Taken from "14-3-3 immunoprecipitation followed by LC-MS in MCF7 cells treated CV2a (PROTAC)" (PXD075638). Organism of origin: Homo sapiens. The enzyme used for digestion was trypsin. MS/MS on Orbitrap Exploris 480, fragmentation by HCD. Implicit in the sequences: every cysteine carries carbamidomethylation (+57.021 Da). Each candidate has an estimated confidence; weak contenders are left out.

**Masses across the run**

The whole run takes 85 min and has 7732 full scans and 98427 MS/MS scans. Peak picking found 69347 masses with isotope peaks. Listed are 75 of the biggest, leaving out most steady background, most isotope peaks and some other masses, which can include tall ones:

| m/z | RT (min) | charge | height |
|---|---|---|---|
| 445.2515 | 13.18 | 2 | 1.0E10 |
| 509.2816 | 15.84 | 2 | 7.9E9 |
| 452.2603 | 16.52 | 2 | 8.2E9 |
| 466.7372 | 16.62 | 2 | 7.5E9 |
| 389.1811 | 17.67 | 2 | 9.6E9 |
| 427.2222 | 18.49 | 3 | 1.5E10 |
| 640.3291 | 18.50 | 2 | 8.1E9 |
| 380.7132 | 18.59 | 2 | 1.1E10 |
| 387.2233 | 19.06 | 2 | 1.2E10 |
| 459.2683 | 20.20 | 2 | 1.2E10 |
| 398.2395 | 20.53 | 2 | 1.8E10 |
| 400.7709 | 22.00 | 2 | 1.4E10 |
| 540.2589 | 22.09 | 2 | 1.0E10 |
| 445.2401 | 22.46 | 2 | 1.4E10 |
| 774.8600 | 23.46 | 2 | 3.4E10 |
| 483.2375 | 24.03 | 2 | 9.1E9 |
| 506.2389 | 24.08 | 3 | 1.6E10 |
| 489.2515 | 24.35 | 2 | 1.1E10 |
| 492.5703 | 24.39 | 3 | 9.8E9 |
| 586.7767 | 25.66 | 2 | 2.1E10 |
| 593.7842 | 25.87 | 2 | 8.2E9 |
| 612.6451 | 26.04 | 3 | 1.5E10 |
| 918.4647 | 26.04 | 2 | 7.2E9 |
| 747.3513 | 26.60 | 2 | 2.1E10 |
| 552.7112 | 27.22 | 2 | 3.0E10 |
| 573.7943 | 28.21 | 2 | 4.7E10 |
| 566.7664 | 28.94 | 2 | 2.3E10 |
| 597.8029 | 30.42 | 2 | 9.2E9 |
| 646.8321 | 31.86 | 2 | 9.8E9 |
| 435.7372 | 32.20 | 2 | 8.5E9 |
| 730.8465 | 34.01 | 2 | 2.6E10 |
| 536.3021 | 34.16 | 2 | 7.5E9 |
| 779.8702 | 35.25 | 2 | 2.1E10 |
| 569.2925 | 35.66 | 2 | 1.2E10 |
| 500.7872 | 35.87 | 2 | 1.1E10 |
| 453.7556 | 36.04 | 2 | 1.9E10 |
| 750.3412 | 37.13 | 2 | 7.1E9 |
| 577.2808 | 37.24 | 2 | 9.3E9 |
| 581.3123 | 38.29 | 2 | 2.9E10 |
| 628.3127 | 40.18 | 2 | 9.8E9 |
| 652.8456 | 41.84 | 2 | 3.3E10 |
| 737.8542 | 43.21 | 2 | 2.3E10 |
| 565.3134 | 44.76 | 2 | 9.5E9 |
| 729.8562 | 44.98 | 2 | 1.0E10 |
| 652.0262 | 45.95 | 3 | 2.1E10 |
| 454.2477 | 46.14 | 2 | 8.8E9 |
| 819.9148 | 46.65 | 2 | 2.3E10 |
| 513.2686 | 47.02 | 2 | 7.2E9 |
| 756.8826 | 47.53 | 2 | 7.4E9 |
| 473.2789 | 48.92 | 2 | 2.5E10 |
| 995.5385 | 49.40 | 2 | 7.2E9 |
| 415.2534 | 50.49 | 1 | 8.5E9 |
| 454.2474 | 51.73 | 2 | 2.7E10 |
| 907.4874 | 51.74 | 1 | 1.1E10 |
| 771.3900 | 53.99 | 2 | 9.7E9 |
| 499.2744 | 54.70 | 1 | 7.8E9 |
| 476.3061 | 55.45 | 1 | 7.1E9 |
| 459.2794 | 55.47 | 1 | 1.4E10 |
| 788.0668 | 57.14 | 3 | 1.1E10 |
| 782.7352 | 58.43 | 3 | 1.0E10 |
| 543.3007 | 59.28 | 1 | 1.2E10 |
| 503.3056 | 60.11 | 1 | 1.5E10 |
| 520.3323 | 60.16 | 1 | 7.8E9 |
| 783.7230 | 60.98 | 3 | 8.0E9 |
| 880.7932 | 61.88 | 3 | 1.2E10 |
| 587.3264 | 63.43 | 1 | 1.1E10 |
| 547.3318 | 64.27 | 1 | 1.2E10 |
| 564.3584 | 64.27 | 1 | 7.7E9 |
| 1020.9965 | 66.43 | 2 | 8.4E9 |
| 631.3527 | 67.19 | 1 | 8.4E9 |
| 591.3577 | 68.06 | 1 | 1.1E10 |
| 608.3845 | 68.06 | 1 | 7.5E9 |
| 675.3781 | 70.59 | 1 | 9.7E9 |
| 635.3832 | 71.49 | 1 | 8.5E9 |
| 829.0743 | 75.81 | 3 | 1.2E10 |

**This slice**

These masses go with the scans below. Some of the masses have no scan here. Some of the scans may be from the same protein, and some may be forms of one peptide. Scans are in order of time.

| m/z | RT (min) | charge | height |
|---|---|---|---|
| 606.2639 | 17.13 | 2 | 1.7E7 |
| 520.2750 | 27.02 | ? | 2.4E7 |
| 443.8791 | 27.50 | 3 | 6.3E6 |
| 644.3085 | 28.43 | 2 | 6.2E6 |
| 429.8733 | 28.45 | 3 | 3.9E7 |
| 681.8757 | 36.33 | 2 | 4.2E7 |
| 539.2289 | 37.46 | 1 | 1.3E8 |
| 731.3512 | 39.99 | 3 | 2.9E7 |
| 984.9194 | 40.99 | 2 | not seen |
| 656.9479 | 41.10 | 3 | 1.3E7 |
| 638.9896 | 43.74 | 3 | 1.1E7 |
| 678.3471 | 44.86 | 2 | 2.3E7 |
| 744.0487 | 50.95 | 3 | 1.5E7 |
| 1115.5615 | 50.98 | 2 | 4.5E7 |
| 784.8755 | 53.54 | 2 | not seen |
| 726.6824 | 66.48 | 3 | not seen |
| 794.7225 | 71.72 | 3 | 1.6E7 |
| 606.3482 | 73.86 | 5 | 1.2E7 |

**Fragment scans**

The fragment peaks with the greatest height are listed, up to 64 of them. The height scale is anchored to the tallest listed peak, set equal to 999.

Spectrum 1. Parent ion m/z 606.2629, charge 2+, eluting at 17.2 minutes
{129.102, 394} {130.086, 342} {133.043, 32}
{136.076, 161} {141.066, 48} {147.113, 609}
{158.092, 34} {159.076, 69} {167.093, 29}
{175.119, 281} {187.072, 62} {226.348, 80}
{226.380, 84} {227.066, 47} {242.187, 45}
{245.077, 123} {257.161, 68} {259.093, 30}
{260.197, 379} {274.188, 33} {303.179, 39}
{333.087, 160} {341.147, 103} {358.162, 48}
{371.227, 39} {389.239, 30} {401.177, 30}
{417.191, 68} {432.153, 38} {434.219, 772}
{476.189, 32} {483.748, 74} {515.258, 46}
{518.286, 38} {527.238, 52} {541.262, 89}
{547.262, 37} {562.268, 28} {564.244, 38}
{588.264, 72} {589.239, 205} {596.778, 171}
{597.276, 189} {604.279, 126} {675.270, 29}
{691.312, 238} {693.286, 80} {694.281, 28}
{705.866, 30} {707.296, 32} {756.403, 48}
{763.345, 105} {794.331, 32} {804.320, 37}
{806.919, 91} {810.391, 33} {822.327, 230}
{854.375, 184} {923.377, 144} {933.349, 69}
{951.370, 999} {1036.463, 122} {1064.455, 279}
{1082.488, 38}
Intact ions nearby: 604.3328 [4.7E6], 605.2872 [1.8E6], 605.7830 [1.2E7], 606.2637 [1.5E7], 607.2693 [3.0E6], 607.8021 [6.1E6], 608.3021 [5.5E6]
Annotation: 175.12 = y_1, 547.26 = y_7, 604.28 = y_8, 691.31 = y_9, 854.38 = y_10, 1082.49 = y_12, 245.08 = b_2, 358.16 = b_3, 158.09 = y_1-NH3, 227.07 = b_2-H2O, 136.08 = imm Y
Best match: EDIYSGGGGGGSR
Match confidence: fair, 80%
Source protein: Heterogeneous nuclear ribonucleoprotein A0 (HNRNPA0, Q13151), if the peptide is right
Likely co-fragmented peptide: EDRYEEEIK, 2+, precursor 605.78. Ions: 147.11 = y_1, 260.20 = y_2, 389.24 = y_3, 401.18 = b_3, 518.29 = y_4, 564.24 = b_4, 693.29 = b_5, 810.39 = y_6, 822.33 = b_6, 951.37 = b_7, 1064.46 = b_8

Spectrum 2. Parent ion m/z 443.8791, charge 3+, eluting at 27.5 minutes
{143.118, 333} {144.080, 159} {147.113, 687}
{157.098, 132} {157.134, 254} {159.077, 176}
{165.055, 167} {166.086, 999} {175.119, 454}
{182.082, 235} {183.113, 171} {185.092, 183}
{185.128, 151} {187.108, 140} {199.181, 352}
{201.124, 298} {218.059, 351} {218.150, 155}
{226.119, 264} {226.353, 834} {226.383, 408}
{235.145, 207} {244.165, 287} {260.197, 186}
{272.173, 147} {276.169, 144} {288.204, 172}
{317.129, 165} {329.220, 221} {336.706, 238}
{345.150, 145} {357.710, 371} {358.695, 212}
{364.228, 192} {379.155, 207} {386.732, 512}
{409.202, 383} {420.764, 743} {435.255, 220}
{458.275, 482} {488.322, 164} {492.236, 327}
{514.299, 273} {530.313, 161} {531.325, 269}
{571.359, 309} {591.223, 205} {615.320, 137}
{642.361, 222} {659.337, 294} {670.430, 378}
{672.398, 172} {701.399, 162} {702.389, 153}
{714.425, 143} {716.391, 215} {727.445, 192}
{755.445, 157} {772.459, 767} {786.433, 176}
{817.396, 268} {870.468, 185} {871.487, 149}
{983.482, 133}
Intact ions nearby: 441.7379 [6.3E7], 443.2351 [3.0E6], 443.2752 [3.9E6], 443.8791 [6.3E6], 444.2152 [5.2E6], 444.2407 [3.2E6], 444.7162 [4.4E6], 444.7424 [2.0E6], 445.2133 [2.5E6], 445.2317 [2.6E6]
Annotation: 166.09 = y_1, 364.23 = b_3, 817.40 = b_7, 409.20 = b_7++, 983.48 = b_9-H2O, 492.24 = b_9-H2O++, 199.18 = a_2
Best match: LIHNSHDPSYF
Match confidence: speculative, 35%
Source protein: TBC1 domain family member 1 (TBC1D1, Q86TI0), if the peptide is right

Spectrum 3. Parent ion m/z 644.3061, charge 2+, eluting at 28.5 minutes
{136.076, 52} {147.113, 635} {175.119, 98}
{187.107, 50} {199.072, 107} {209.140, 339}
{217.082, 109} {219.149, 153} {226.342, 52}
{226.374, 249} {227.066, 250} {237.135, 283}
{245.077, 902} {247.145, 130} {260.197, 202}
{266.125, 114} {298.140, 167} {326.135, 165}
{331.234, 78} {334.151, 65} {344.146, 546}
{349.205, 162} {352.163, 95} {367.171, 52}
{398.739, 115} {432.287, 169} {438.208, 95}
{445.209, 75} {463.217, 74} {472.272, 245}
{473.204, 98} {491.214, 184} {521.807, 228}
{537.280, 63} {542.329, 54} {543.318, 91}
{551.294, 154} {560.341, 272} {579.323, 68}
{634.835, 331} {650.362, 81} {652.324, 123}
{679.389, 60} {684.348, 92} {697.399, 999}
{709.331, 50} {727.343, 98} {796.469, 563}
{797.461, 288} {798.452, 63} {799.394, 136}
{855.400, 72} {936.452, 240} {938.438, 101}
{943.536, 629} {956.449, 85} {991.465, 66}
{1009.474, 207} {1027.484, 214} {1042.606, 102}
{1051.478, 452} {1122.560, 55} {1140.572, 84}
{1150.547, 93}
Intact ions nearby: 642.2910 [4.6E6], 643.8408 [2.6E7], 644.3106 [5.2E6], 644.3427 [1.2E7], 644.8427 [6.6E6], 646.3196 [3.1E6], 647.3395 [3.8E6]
Annotation: 175.12 = y_1, 652.32 = y_5, 799.39 = y_6, 936.45 = y_7, 1051.48 = y_8, 1150.55 = y_9, 237.14 = b_2, 352.16 = b_3, 334.15 = b_3-H2O, 209.14 = a_2
Best match: HVDHFGFICR
Match confidence: firm, 99%
Source protein: TBC1 domain family member 1 (TBC1D1, Q86TI0) (or a close relative)

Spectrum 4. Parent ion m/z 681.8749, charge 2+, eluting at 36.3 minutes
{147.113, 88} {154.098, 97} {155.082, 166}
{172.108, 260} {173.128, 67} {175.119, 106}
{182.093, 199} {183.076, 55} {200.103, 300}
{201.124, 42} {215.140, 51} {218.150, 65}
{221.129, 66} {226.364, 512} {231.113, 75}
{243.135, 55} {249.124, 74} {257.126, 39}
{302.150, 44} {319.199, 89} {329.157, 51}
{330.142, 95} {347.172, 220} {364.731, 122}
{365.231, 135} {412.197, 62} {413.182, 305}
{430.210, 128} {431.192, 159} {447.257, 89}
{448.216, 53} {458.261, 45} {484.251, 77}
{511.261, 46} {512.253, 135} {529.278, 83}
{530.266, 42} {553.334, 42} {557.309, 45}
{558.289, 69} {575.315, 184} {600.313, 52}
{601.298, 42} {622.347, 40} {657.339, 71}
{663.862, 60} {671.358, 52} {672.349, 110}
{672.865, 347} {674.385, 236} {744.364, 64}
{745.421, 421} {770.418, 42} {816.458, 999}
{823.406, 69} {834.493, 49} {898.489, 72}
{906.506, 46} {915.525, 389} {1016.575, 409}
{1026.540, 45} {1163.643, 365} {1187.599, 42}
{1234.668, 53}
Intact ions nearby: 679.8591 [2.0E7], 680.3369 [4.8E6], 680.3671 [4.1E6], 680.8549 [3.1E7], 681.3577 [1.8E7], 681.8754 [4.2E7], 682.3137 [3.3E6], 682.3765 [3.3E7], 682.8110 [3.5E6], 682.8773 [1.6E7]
Annotation: 147.11 = y_1, 218.15 = y_2, 319.20 = y_3, 447.26 = y_4, 575.32 = y_5, 674.39 = y_6, 745.42 = y_7, 816.46 = y_8, 915.53 = y_9, 1016.58 = y_10, 1163.64 = y_11, 200.10 = b_2, 347.17 = b_3, 448.22 = b_4, 201.12 = y_2-NH3, 557.31 = y_5-H2O, 558.29 = y_5-NH3, 182.09 = b_2-H2O, 183.08 = b_2-NH3, 329.16 = b_3-H2O, 330.14 = b_3-NH3, 430.21 = b_4-H2O, 431.19 = b_4-NH3, 529.28 = b_5-H2O, 530.27 = b_5-NH3, 600.31 = b_6-H2O, 601.30 = b_6-NH3, 671.36 = b_7-H2O, 770.42 = b_8-H2O, 1026.54 = b_10-H2O, 172.11 = a_2, 672.87 = prec-H2O++, 221.13 = int(FT-CO), 231.11 = int(FT-H2O), 249.12 = int(FT), 257.13 = int(QQ)
Best match: QAFTVAAVQQTAK
Match confidence: firm, 99%
Source protein: TBC1 domain family member 1 (TBC1D1, Q86TI0)

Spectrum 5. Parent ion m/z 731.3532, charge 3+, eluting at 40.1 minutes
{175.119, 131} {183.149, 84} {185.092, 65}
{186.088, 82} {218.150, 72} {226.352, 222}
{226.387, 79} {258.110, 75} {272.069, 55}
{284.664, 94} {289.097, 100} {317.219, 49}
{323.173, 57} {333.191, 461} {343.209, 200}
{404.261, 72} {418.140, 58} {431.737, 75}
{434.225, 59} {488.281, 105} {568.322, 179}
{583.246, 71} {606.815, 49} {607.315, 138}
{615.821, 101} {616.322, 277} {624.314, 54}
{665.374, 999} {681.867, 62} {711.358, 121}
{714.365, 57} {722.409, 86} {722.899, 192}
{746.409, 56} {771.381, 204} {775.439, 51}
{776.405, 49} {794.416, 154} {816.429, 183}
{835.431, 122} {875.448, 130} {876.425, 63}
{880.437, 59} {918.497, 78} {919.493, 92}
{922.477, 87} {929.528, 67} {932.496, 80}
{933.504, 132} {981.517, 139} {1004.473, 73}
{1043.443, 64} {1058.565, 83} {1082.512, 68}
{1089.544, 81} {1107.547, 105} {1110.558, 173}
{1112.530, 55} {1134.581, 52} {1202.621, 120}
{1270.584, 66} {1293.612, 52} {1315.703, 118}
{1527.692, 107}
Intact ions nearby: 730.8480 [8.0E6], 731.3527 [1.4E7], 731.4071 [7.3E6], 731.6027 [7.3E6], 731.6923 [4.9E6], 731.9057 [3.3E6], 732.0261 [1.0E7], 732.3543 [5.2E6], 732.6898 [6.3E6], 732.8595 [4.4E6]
Annotation: 175.12 = y_1, 343.21 = y_3, 568.32 = y_5, 284.66 = y_5++, 665.37 = y_6, 333.19 = y_6++, 794.42 = y_7, 922.48 = y_8, 1082.51 = y_9, 186.09 = b_2, 624.31 = b_6, 771.38 = b_7, 981.52 = b_9, 1110.56 = b_10, 1270.58 = b_11, 1527.69 = b_13, 776.41 = y_7-H2O, 258.11 = int(QE), 289.10 = int(CQ), 323.17 = int(PPQ), 418.14 = int(ECQ)
Best match: ANTLSHFPIECQEPPQPAR
Match confidence: good, 90%
Source protein: TBC1 domain family member 1 (TBC1D1, Q86TI0)
Likely co-fragmented peptide: RLTVMSLQESGLK, 2+, precursor 731.41. Ions: 317.22 = y_3, 929.53 = b_8, 1058.57 = b_9, 1202.62 = b_11, 1315.70 = b_12

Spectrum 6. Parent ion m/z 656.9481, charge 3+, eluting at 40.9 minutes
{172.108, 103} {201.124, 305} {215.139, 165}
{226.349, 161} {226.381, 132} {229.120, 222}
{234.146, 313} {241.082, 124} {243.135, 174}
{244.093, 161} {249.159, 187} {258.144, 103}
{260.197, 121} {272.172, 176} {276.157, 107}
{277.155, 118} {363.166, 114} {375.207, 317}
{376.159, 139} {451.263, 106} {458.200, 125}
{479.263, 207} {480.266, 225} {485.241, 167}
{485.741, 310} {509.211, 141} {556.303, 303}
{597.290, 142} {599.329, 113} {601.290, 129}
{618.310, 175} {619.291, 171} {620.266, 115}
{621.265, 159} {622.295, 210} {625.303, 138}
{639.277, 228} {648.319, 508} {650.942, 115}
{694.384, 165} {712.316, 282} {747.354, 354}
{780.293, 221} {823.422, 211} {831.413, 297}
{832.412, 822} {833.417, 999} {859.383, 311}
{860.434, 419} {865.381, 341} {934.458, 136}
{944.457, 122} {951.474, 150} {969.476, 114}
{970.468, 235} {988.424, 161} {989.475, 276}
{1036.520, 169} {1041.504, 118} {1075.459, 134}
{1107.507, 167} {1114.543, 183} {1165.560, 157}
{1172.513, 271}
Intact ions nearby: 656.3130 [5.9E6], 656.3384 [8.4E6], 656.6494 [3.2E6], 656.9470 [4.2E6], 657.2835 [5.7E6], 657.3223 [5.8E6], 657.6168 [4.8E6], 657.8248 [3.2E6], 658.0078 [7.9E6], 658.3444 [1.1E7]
Annotation: 234.15 = y_2, 597.29 = y_5, 712.32 = y_6, 859.38 = y_7, 988.42 = y_8, 1075.46 = y_9, 1172.51 = y_10, 241.08 = b_2-NH3, 619.29 = b_5-H2O, 620.27 = b_5-NH3, 780.29 = b_6-NH3, 650.94 = prec-H2O+++
Best match: QEELHCPSEFDDTFSK
Match confidence: good, 90%
Source protein: TBC1 domain family member 1 (TBC1D1, Q86TI0)

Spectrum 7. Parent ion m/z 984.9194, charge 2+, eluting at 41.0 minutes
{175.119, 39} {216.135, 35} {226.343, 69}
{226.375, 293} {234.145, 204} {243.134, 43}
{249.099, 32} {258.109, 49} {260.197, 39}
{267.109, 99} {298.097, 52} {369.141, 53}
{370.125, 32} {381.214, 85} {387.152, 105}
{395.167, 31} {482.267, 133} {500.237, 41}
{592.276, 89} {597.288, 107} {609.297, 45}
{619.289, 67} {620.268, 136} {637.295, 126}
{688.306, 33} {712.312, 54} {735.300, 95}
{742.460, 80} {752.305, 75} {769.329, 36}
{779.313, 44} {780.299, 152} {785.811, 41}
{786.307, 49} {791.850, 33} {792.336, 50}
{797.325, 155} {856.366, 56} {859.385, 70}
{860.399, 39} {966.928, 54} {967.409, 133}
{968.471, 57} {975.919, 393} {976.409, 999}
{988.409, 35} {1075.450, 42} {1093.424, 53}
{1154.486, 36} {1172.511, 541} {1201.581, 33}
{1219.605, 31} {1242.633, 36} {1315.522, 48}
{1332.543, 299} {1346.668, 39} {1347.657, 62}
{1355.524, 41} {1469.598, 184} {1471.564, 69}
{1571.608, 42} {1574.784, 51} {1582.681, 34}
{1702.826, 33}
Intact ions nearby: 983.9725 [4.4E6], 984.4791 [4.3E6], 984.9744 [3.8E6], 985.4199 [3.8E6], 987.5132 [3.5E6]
The same neutral mass as scan 6, at another charge and at about the same time. Shared peaks include scan 6's y_2, y_5, y_6, y_7, y_9 and y_10.
Annotation: 234.15 = y_2, 381.21 = y_3, 482.27 = y_4, 597.29 = y_5, 712.31 = y_6, 859.39 = y_7, 1075.45 = y_9, 1172.51 = y_10, 1332.54 = y_11, 1469.60 = y_12, 735.30 = y_12++, 1582.68 = y_13, 791.85 = y_13++, 856.37 = y_14++, 258.11 = b_2, 387.15 = b_3, 500.24 = b_4, 637.30 = b_5, 797.33 = b_6, 216.14 = y_2-H2O, 1315.52 = y_11-NH3, 369.14 = b_3-H2O, 370.13 = b_3-NH3, 619.29 = b_5-H2O, 620.27 = b_5-NH3, 779.31 = b_6-H2O, 780.30 = b_6-NH3, 1093.42 = b_9-NH3, 1355.52 = b_11-NH3, 1571.61 = b_13-NH3, 785.81 = b_13-H2O++, 786.31 = b_13-NH3++, 609.30 = a_5, 769.33 = a_6, 975.92 = prec-H2O++, 976.41 = prec-NH3++, 243.13 = int(EL), 298.10 = int(HC)
Best match: QEELHCPSEFDDTFSK
Match confidence: firm, 99%
Source protein: TBC1 domain family member 1 (TBC1D1, Q86TI0)

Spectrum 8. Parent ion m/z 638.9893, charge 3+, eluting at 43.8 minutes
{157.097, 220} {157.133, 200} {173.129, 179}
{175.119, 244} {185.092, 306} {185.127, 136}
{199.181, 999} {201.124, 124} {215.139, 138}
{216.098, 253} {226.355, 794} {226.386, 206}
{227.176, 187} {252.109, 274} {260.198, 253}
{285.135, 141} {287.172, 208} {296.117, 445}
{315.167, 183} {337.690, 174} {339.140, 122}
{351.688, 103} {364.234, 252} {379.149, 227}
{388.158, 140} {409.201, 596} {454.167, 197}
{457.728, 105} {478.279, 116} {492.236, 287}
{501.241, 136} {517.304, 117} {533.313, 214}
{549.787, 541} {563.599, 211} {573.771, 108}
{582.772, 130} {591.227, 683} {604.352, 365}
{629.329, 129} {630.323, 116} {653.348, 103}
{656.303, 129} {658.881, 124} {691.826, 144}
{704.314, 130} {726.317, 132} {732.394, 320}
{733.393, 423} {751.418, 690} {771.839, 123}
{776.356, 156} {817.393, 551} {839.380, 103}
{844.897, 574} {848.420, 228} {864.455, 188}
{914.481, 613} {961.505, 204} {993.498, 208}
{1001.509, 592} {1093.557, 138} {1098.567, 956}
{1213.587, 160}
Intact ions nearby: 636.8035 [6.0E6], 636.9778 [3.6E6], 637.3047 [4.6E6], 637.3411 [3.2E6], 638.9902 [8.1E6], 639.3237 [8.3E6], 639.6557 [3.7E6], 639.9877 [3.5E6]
Annotation: 260.20 = y_2, 533.31 = y_4, 604.35 = y_5, 751.42 = y_6, 914.48 = y_7, 1001.51 = y_8, 1098.57 = y_9, 549.79 = y_9++, 1213.59 = y_10, 776.36 = y_13++, 844.90 = y_14++, 563.60 = y_14+++, 227.18 = b_2, 364.23 = b_3, 478.28 = b_4, 351.69 = b_6++, 817.39 = b_7, 409.20 = b_7++, 457.73 = b_8++, 501.24 = b_9++, 582.77 = b_10++, 656.30 = b_11++, 691.83 = b_12++, 771.84 = b_13++, 492.24 = b_9-H2O++, 573.77 = b_10-H2O++, 199.18 = a_2, 157.10 = int(PS-CO), 185.09 = int(PS), 252.11 = int(HN), 339.14 = int(HNS), 454.17 = int(NSHD)
Best match: LIHNSHDPSYFACLIK
Match confidence: firm, 99%
Source protein: TBC1 domain family member 1 (TBC1D1, Q86TI0)

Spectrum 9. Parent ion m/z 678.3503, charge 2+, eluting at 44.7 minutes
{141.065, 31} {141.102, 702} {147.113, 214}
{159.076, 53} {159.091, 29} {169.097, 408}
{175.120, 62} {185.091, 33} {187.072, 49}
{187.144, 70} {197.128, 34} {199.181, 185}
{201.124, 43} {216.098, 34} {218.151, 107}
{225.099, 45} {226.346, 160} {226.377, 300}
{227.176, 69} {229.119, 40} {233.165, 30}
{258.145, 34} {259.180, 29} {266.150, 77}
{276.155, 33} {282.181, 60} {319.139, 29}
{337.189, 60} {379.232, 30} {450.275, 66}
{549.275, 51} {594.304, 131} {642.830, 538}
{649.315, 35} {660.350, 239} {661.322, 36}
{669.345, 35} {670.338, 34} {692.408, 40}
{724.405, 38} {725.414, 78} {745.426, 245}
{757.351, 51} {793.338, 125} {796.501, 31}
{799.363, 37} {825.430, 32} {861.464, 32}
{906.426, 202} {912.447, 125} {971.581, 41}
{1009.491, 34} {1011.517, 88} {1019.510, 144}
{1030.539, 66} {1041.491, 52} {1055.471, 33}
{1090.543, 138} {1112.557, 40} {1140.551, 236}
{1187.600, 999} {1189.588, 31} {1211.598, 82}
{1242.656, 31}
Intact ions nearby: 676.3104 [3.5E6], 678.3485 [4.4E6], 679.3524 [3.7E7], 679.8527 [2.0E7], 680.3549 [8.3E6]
Annotation: 147.11 = y_1, 276.16 = y_2, 549.28 = y_4, 793.34 = y_6, 906.43 = y_7, 1019.51 = y_8, 1090.54 = y_9, 1187.60 = y_10, 594.30 = y_10++, 642.83 = y_11++, 169.10 = b_2, 266.15 = b_3, 337.19 = b_4, 450.28 = b_5, 258.15 = y_2-H2O, 141.10 = a_2, 669.35 = prec-H2O++, 199.18 = int(LI-CO), 201.12 = int(ID-CO), 227.18 = int(LI), 229.12 = int(ID), 282.18 = int(PAL), 379.23 = int(PPAL)
Best match: APPALIDECIEK
Match confidence: firm, 99%
Source protein: TBC1 domain family member 1 (TBC1D1, Q86TI0)

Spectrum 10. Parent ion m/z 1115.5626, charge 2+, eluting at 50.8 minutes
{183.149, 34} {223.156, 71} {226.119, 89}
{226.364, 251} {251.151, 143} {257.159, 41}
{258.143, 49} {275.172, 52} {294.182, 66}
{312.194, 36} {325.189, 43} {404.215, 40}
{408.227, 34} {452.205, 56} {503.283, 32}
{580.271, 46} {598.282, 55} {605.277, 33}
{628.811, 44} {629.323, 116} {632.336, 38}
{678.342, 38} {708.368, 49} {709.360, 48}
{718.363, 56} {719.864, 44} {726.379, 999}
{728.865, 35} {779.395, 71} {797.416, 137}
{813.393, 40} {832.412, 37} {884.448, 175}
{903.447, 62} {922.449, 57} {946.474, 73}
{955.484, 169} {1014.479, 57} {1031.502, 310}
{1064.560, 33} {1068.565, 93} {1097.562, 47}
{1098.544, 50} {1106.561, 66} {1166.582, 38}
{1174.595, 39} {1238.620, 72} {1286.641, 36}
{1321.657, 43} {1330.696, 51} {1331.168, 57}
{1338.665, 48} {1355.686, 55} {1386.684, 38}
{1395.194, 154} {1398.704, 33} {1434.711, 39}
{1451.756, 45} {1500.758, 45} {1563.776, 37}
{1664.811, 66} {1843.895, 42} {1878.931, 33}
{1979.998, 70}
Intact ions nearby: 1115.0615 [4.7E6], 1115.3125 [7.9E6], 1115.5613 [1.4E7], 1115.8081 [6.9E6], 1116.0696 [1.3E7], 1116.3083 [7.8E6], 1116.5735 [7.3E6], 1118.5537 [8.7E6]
Annotation: 275.17 = y_2, 503.28 = y_4, 779.40 = y_6, 1064.56 = y_9, 1321.66 = y_11, 1563.78 = y_13, 1664.81 = y_14, 1878.93 = y_16, 1980.00 = y_17, 251.15 = b_2, 1166.58 = b_10, 1338.67 = b_12, 1451.76 = b_13, 726.38 = b_13++, 257.16 = y_2-H2O, 258.14 = y_2-NH3, 1434.71 = b_13-NH3, 223.16 = a_2, 1106.56 = prec-H2O++
Best match: HLTTLTNQEQATIFEEVQK
Match confidence: good, 90%
Source protein: TBC1 domain family member 1 (TBC1D1, Q86TI0)

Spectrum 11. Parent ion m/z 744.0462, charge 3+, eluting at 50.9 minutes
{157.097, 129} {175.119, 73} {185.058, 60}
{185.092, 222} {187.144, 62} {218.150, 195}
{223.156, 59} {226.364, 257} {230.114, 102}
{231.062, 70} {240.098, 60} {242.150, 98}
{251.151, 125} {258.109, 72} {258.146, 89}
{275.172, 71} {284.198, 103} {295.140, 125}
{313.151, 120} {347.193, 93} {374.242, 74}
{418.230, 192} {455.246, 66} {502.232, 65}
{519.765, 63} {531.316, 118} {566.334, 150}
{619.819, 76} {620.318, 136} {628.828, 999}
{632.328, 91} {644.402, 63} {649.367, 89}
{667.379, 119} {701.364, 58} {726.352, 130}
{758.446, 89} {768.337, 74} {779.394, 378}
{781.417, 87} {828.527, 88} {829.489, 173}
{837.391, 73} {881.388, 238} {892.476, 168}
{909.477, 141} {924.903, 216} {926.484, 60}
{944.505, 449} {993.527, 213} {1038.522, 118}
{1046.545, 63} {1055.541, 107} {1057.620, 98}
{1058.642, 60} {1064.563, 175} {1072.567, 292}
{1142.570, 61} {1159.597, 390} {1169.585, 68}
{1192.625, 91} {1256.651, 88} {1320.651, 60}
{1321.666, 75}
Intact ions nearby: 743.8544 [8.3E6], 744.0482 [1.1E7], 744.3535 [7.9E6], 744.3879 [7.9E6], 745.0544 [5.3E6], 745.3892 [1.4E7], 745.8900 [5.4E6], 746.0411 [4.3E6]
Same neutral mass as scan 10, at another charge and at about the same time. The peaks in common include scan 10's b_2, y_2, y_6, y_9 and y_11.
Annotation: 275.17 = y_2, 374.24 = y_3, 632.33 = y_5, 779.39 = y_6, 892.48 = y_7, 993.53 = y_8, 1064.56 = y_9, 1192.63 = y_10, 1321.67 = y_11, 251.15 = b_2, 566.33 = b_5, 667.38 = b_6, 781.42 = b_7, 909.48 = b_8, 455.25 = b_8++, 1038.52 = b_9, 519.77 = b_9++, 258.15 = y_2-NH3, 1046.55 = y_9-H2O, 649.37 = b_6-H2O, 1320.65 = b_12-H2O, 223.16 = a_2
Best match: HLTTLTNQEQATIFEEVQK
Match confidence: good, 90%
Source protein: TBC1 domain family member 1 (TBC1D1, Q86TI0)

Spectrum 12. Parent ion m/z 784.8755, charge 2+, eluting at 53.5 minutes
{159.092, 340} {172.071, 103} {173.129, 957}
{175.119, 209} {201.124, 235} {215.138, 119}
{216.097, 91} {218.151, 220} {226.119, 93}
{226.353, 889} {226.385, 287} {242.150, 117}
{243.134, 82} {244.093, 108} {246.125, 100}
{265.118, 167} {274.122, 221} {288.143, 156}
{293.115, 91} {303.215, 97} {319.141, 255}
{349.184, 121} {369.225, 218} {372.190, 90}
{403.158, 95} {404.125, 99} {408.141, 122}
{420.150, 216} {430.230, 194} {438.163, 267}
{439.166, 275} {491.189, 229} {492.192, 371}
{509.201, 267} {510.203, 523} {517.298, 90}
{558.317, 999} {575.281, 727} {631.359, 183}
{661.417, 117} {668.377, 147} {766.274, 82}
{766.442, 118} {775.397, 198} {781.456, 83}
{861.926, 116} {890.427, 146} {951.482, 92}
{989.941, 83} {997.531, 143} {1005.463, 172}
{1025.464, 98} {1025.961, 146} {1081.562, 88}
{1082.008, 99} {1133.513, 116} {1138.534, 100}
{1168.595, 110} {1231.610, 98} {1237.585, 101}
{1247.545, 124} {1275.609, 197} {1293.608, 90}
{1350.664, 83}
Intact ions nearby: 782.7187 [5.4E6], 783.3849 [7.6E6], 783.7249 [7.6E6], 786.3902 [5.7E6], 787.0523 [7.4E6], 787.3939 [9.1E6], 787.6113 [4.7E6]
Annotation: 175.12 = y_1, 369.23 = y_3, 668.38 = y_6, 781.46 = y_7, 997.53 = y_9, 1275.61 = y_11, 293.12 = b_2, 408.14 = b_3, 265.12 = a_2
Best match: YEDYSELGELPPR selected as M+1
Match confidence: fair, 80%
Source protein: TBC1 domain family member 1 (TBC1D1, Q86TI0), if the peptide is right

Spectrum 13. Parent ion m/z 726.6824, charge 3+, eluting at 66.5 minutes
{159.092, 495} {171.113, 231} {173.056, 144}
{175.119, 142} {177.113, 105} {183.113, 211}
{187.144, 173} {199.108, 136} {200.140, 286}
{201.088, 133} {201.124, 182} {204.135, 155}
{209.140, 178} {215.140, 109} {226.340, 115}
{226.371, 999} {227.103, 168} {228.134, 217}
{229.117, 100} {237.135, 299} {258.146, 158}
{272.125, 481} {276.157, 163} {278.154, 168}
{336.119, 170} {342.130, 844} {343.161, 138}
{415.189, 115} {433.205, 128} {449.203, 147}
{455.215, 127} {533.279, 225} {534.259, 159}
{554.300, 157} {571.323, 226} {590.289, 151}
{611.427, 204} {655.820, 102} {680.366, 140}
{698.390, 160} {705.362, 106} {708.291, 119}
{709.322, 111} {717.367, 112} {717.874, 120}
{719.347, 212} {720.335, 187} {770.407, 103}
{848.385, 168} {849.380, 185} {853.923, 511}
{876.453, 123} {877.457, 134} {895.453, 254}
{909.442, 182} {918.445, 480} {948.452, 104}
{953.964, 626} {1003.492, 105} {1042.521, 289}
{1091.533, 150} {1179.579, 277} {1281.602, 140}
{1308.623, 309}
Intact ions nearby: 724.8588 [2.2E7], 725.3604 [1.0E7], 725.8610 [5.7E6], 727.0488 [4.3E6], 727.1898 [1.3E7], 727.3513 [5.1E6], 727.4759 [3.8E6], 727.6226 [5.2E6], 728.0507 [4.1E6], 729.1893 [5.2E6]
Annotation: 276.16 = y_2, 680.37 = y_6, 895.45 = y_8, 1042.52 = y_9, 1179.58 = y_10, 590.29 = y_10++, 1308.62 = y_11, 853.92 = y_15++, 918.45 = y_16++, 953.96 = y_17++, 1003.49 = y_18++, 173.06 = b_2, 272.13 = b_3, 343.16 = b_4, 258.15 = y_2-H2O, 909.44 = y_16-H2O++
Best match: GDVAEGDLIEHFSQFGTVEK
Match confidence: firm, 99%
Source protein: Heterogeneous nuclear ribonucleoprotein A0 (HNRNPA0, Q13151)

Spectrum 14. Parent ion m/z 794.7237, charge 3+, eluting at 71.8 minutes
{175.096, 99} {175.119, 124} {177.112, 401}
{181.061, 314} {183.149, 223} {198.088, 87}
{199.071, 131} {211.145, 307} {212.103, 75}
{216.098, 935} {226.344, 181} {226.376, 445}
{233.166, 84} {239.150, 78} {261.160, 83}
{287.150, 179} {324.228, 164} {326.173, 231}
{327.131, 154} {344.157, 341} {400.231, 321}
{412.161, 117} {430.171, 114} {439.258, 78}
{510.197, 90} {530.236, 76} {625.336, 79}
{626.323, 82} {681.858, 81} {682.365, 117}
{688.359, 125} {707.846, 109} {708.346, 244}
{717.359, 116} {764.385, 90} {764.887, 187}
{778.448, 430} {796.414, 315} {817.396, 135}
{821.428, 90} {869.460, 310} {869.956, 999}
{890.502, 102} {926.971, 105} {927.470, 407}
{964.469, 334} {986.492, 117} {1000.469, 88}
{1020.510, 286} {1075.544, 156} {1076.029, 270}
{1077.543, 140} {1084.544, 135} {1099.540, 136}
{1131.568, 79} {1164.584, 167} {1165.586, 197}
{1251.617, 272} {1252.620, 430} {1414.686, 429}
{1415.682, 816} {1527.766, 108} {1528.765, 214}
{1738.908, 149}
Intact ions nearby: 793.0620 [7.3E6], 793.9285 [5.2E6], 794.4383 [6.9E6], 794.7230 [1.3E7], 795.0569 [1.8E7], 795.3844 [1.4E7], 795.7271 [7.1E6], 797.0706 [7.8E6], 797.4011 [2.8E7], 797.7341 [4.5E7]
Annotation: 175.12 = y_1, 400.23 = y_3, 688.36 = y_5, 817.40 = y_6, 964.47 = y_7, 1077.54 = y_8, 1164.58 = y_9, 1251.62 = y_10, 1414.69 = y_11, 707.85 = y_11++, 1527.77 = y_12, 764.39 = y_12++, 869.46 = y_14++, 926.97 = y_15++, 216.10 = b_2, 344.16 = b_3, 530.24 = b_4, 198.09 = b_2-H2O, 199.07 = b_2-NH3, 327.13 = b_3-NH3, 324.23 = int(PLI), 326.17 = int(DPL), 430.17 = int(QWD), 439.26 = int(DPLI), 1165.59 = y_9 isotope
Best match: SQQWDPLIYSSIFECKPQR
Match confidence: firm, 99%
Source protein: TBC1 domain family member 1 (TBC1D1, Q86TI0)

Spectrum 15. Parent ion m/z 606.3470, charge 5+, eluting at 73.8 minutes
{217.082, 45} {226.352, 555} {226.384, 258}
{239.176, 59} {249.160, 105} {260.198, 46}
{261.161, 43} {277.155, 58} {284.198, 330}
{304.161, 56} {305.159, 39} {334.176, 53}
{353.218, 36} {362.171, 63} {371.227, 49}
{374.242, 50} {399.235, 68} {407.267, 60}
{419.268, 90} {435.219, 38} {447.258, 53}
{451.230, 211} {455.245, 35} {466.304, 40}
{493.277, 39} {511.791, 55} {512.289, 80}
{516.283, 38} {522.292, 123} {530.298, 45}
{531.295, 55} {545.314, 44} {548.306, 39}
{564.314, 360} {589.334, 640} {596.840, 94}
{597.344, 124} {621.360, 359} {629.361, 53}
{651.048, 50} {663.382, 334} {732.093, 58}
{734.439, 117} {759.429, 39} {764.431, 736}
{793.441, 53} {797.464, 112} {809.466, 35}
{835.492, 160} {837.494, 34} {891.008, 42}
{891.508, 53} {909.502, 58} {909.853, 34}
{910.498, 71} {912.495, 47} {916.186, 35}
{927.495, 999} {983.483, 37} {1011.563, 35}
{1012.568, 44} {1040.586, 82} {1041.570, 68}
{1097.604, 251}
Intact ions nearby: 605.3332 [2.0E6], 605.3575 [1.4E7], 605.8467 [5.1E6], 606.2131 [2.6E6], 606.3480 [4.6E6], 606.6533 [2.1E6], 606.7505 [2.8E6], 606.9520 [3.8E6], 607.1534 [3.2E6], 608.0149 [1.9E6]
Annotation: 260.20 = y_2, 407.27 = y_3, 522.29 = y_4, 621.36 = y_5, 734.44 = y_6, 835.49 = y_7, 1011.56 = y_17++, 284.20 = b_3, 371.23 = b_4, 651.05 = b_18+++, 530.30 = y_9-H2O++, 353.22 = b_4-H2O, 466.30 = b_5-H2O
Best match: VALSLLGSHKPLILQHENLETIVDFIK
Match confidence: good, 90%
Source protein: TBC1 domain family member 1 (TBC1D1, Q86TI0)

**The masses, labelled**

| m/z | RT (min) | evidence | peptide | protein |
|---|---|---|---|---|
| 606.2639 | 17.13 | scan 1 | EDIYSGGGGGGSR (uncertain) | HNRNPA0, if the peptide is right |
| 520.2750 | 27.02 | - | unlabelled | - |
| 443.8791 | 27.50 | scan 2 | LIHNSHDPSYF (only a guess) | TBC1D1, if the peptide is right |
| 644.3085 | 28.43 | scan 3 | HVDHFGFICR | TBC1D1 (or a close relative) |
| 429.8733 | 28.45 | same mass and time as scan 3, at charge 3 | HVDHFGFICR | TBC1D1 (or a close relative) |
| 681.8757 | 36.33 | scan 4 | QAFTVAAVQQTAK | TBC1D1 |
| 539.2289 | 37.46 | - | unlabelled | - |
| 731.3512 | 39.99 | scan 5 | ANTLSHFPIECQEPPQPAR | TBC1D1 |
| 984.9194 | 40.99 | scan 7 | QEELHCPSEFDDTFSK | TBC1D1 |
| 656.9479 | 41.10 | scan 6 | QEELHCPSEFDDTFSK | TBC1D1 |
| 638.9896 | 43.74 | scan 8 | LIHNSHDPSYFACLIK | TBC1D1 |
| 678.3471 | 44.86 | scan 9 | APPALIDECIEK | TBC1D1 |
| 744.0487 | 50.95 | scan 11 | HLTTLTNQEQATIFEEVQK | TBC1D1 |
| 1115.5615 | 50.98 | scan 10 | HLTTLTNQEQATIFEEVQK | TBC1D1 |
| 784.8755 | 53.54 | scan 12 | YEDYSELGELPPR selected as M+1 (uncertain) | TBC1D1, if the peptide is right |
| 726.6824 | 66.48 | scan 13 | GDVAEGDLIEHFSQFGTVEK | HNRNPA0 |
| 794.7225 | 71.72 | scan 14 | SQQWDPLIYSSIFECKPQR | TBC1D1 |
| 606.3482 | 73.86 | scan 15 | VALSLLGSHKPLILQHENLETIVDFIK | TBC1D1 |

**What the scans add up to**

- Scans 3, 4, 5, 6, 7, 8, 9, 10, 11, 14 and 15: 9 peptides of TBC1 domain family member 1 (TBC1D1, Q86TI0). These scans cover residues 82-100, 104-119, 156-171, 188-199, 328-337, 369-381, 417-435, 594-612 and 1001-1027 of its 1168 residues. 1 of the peptides could also come from a close relative. Scans 2 and 12 may belong here too.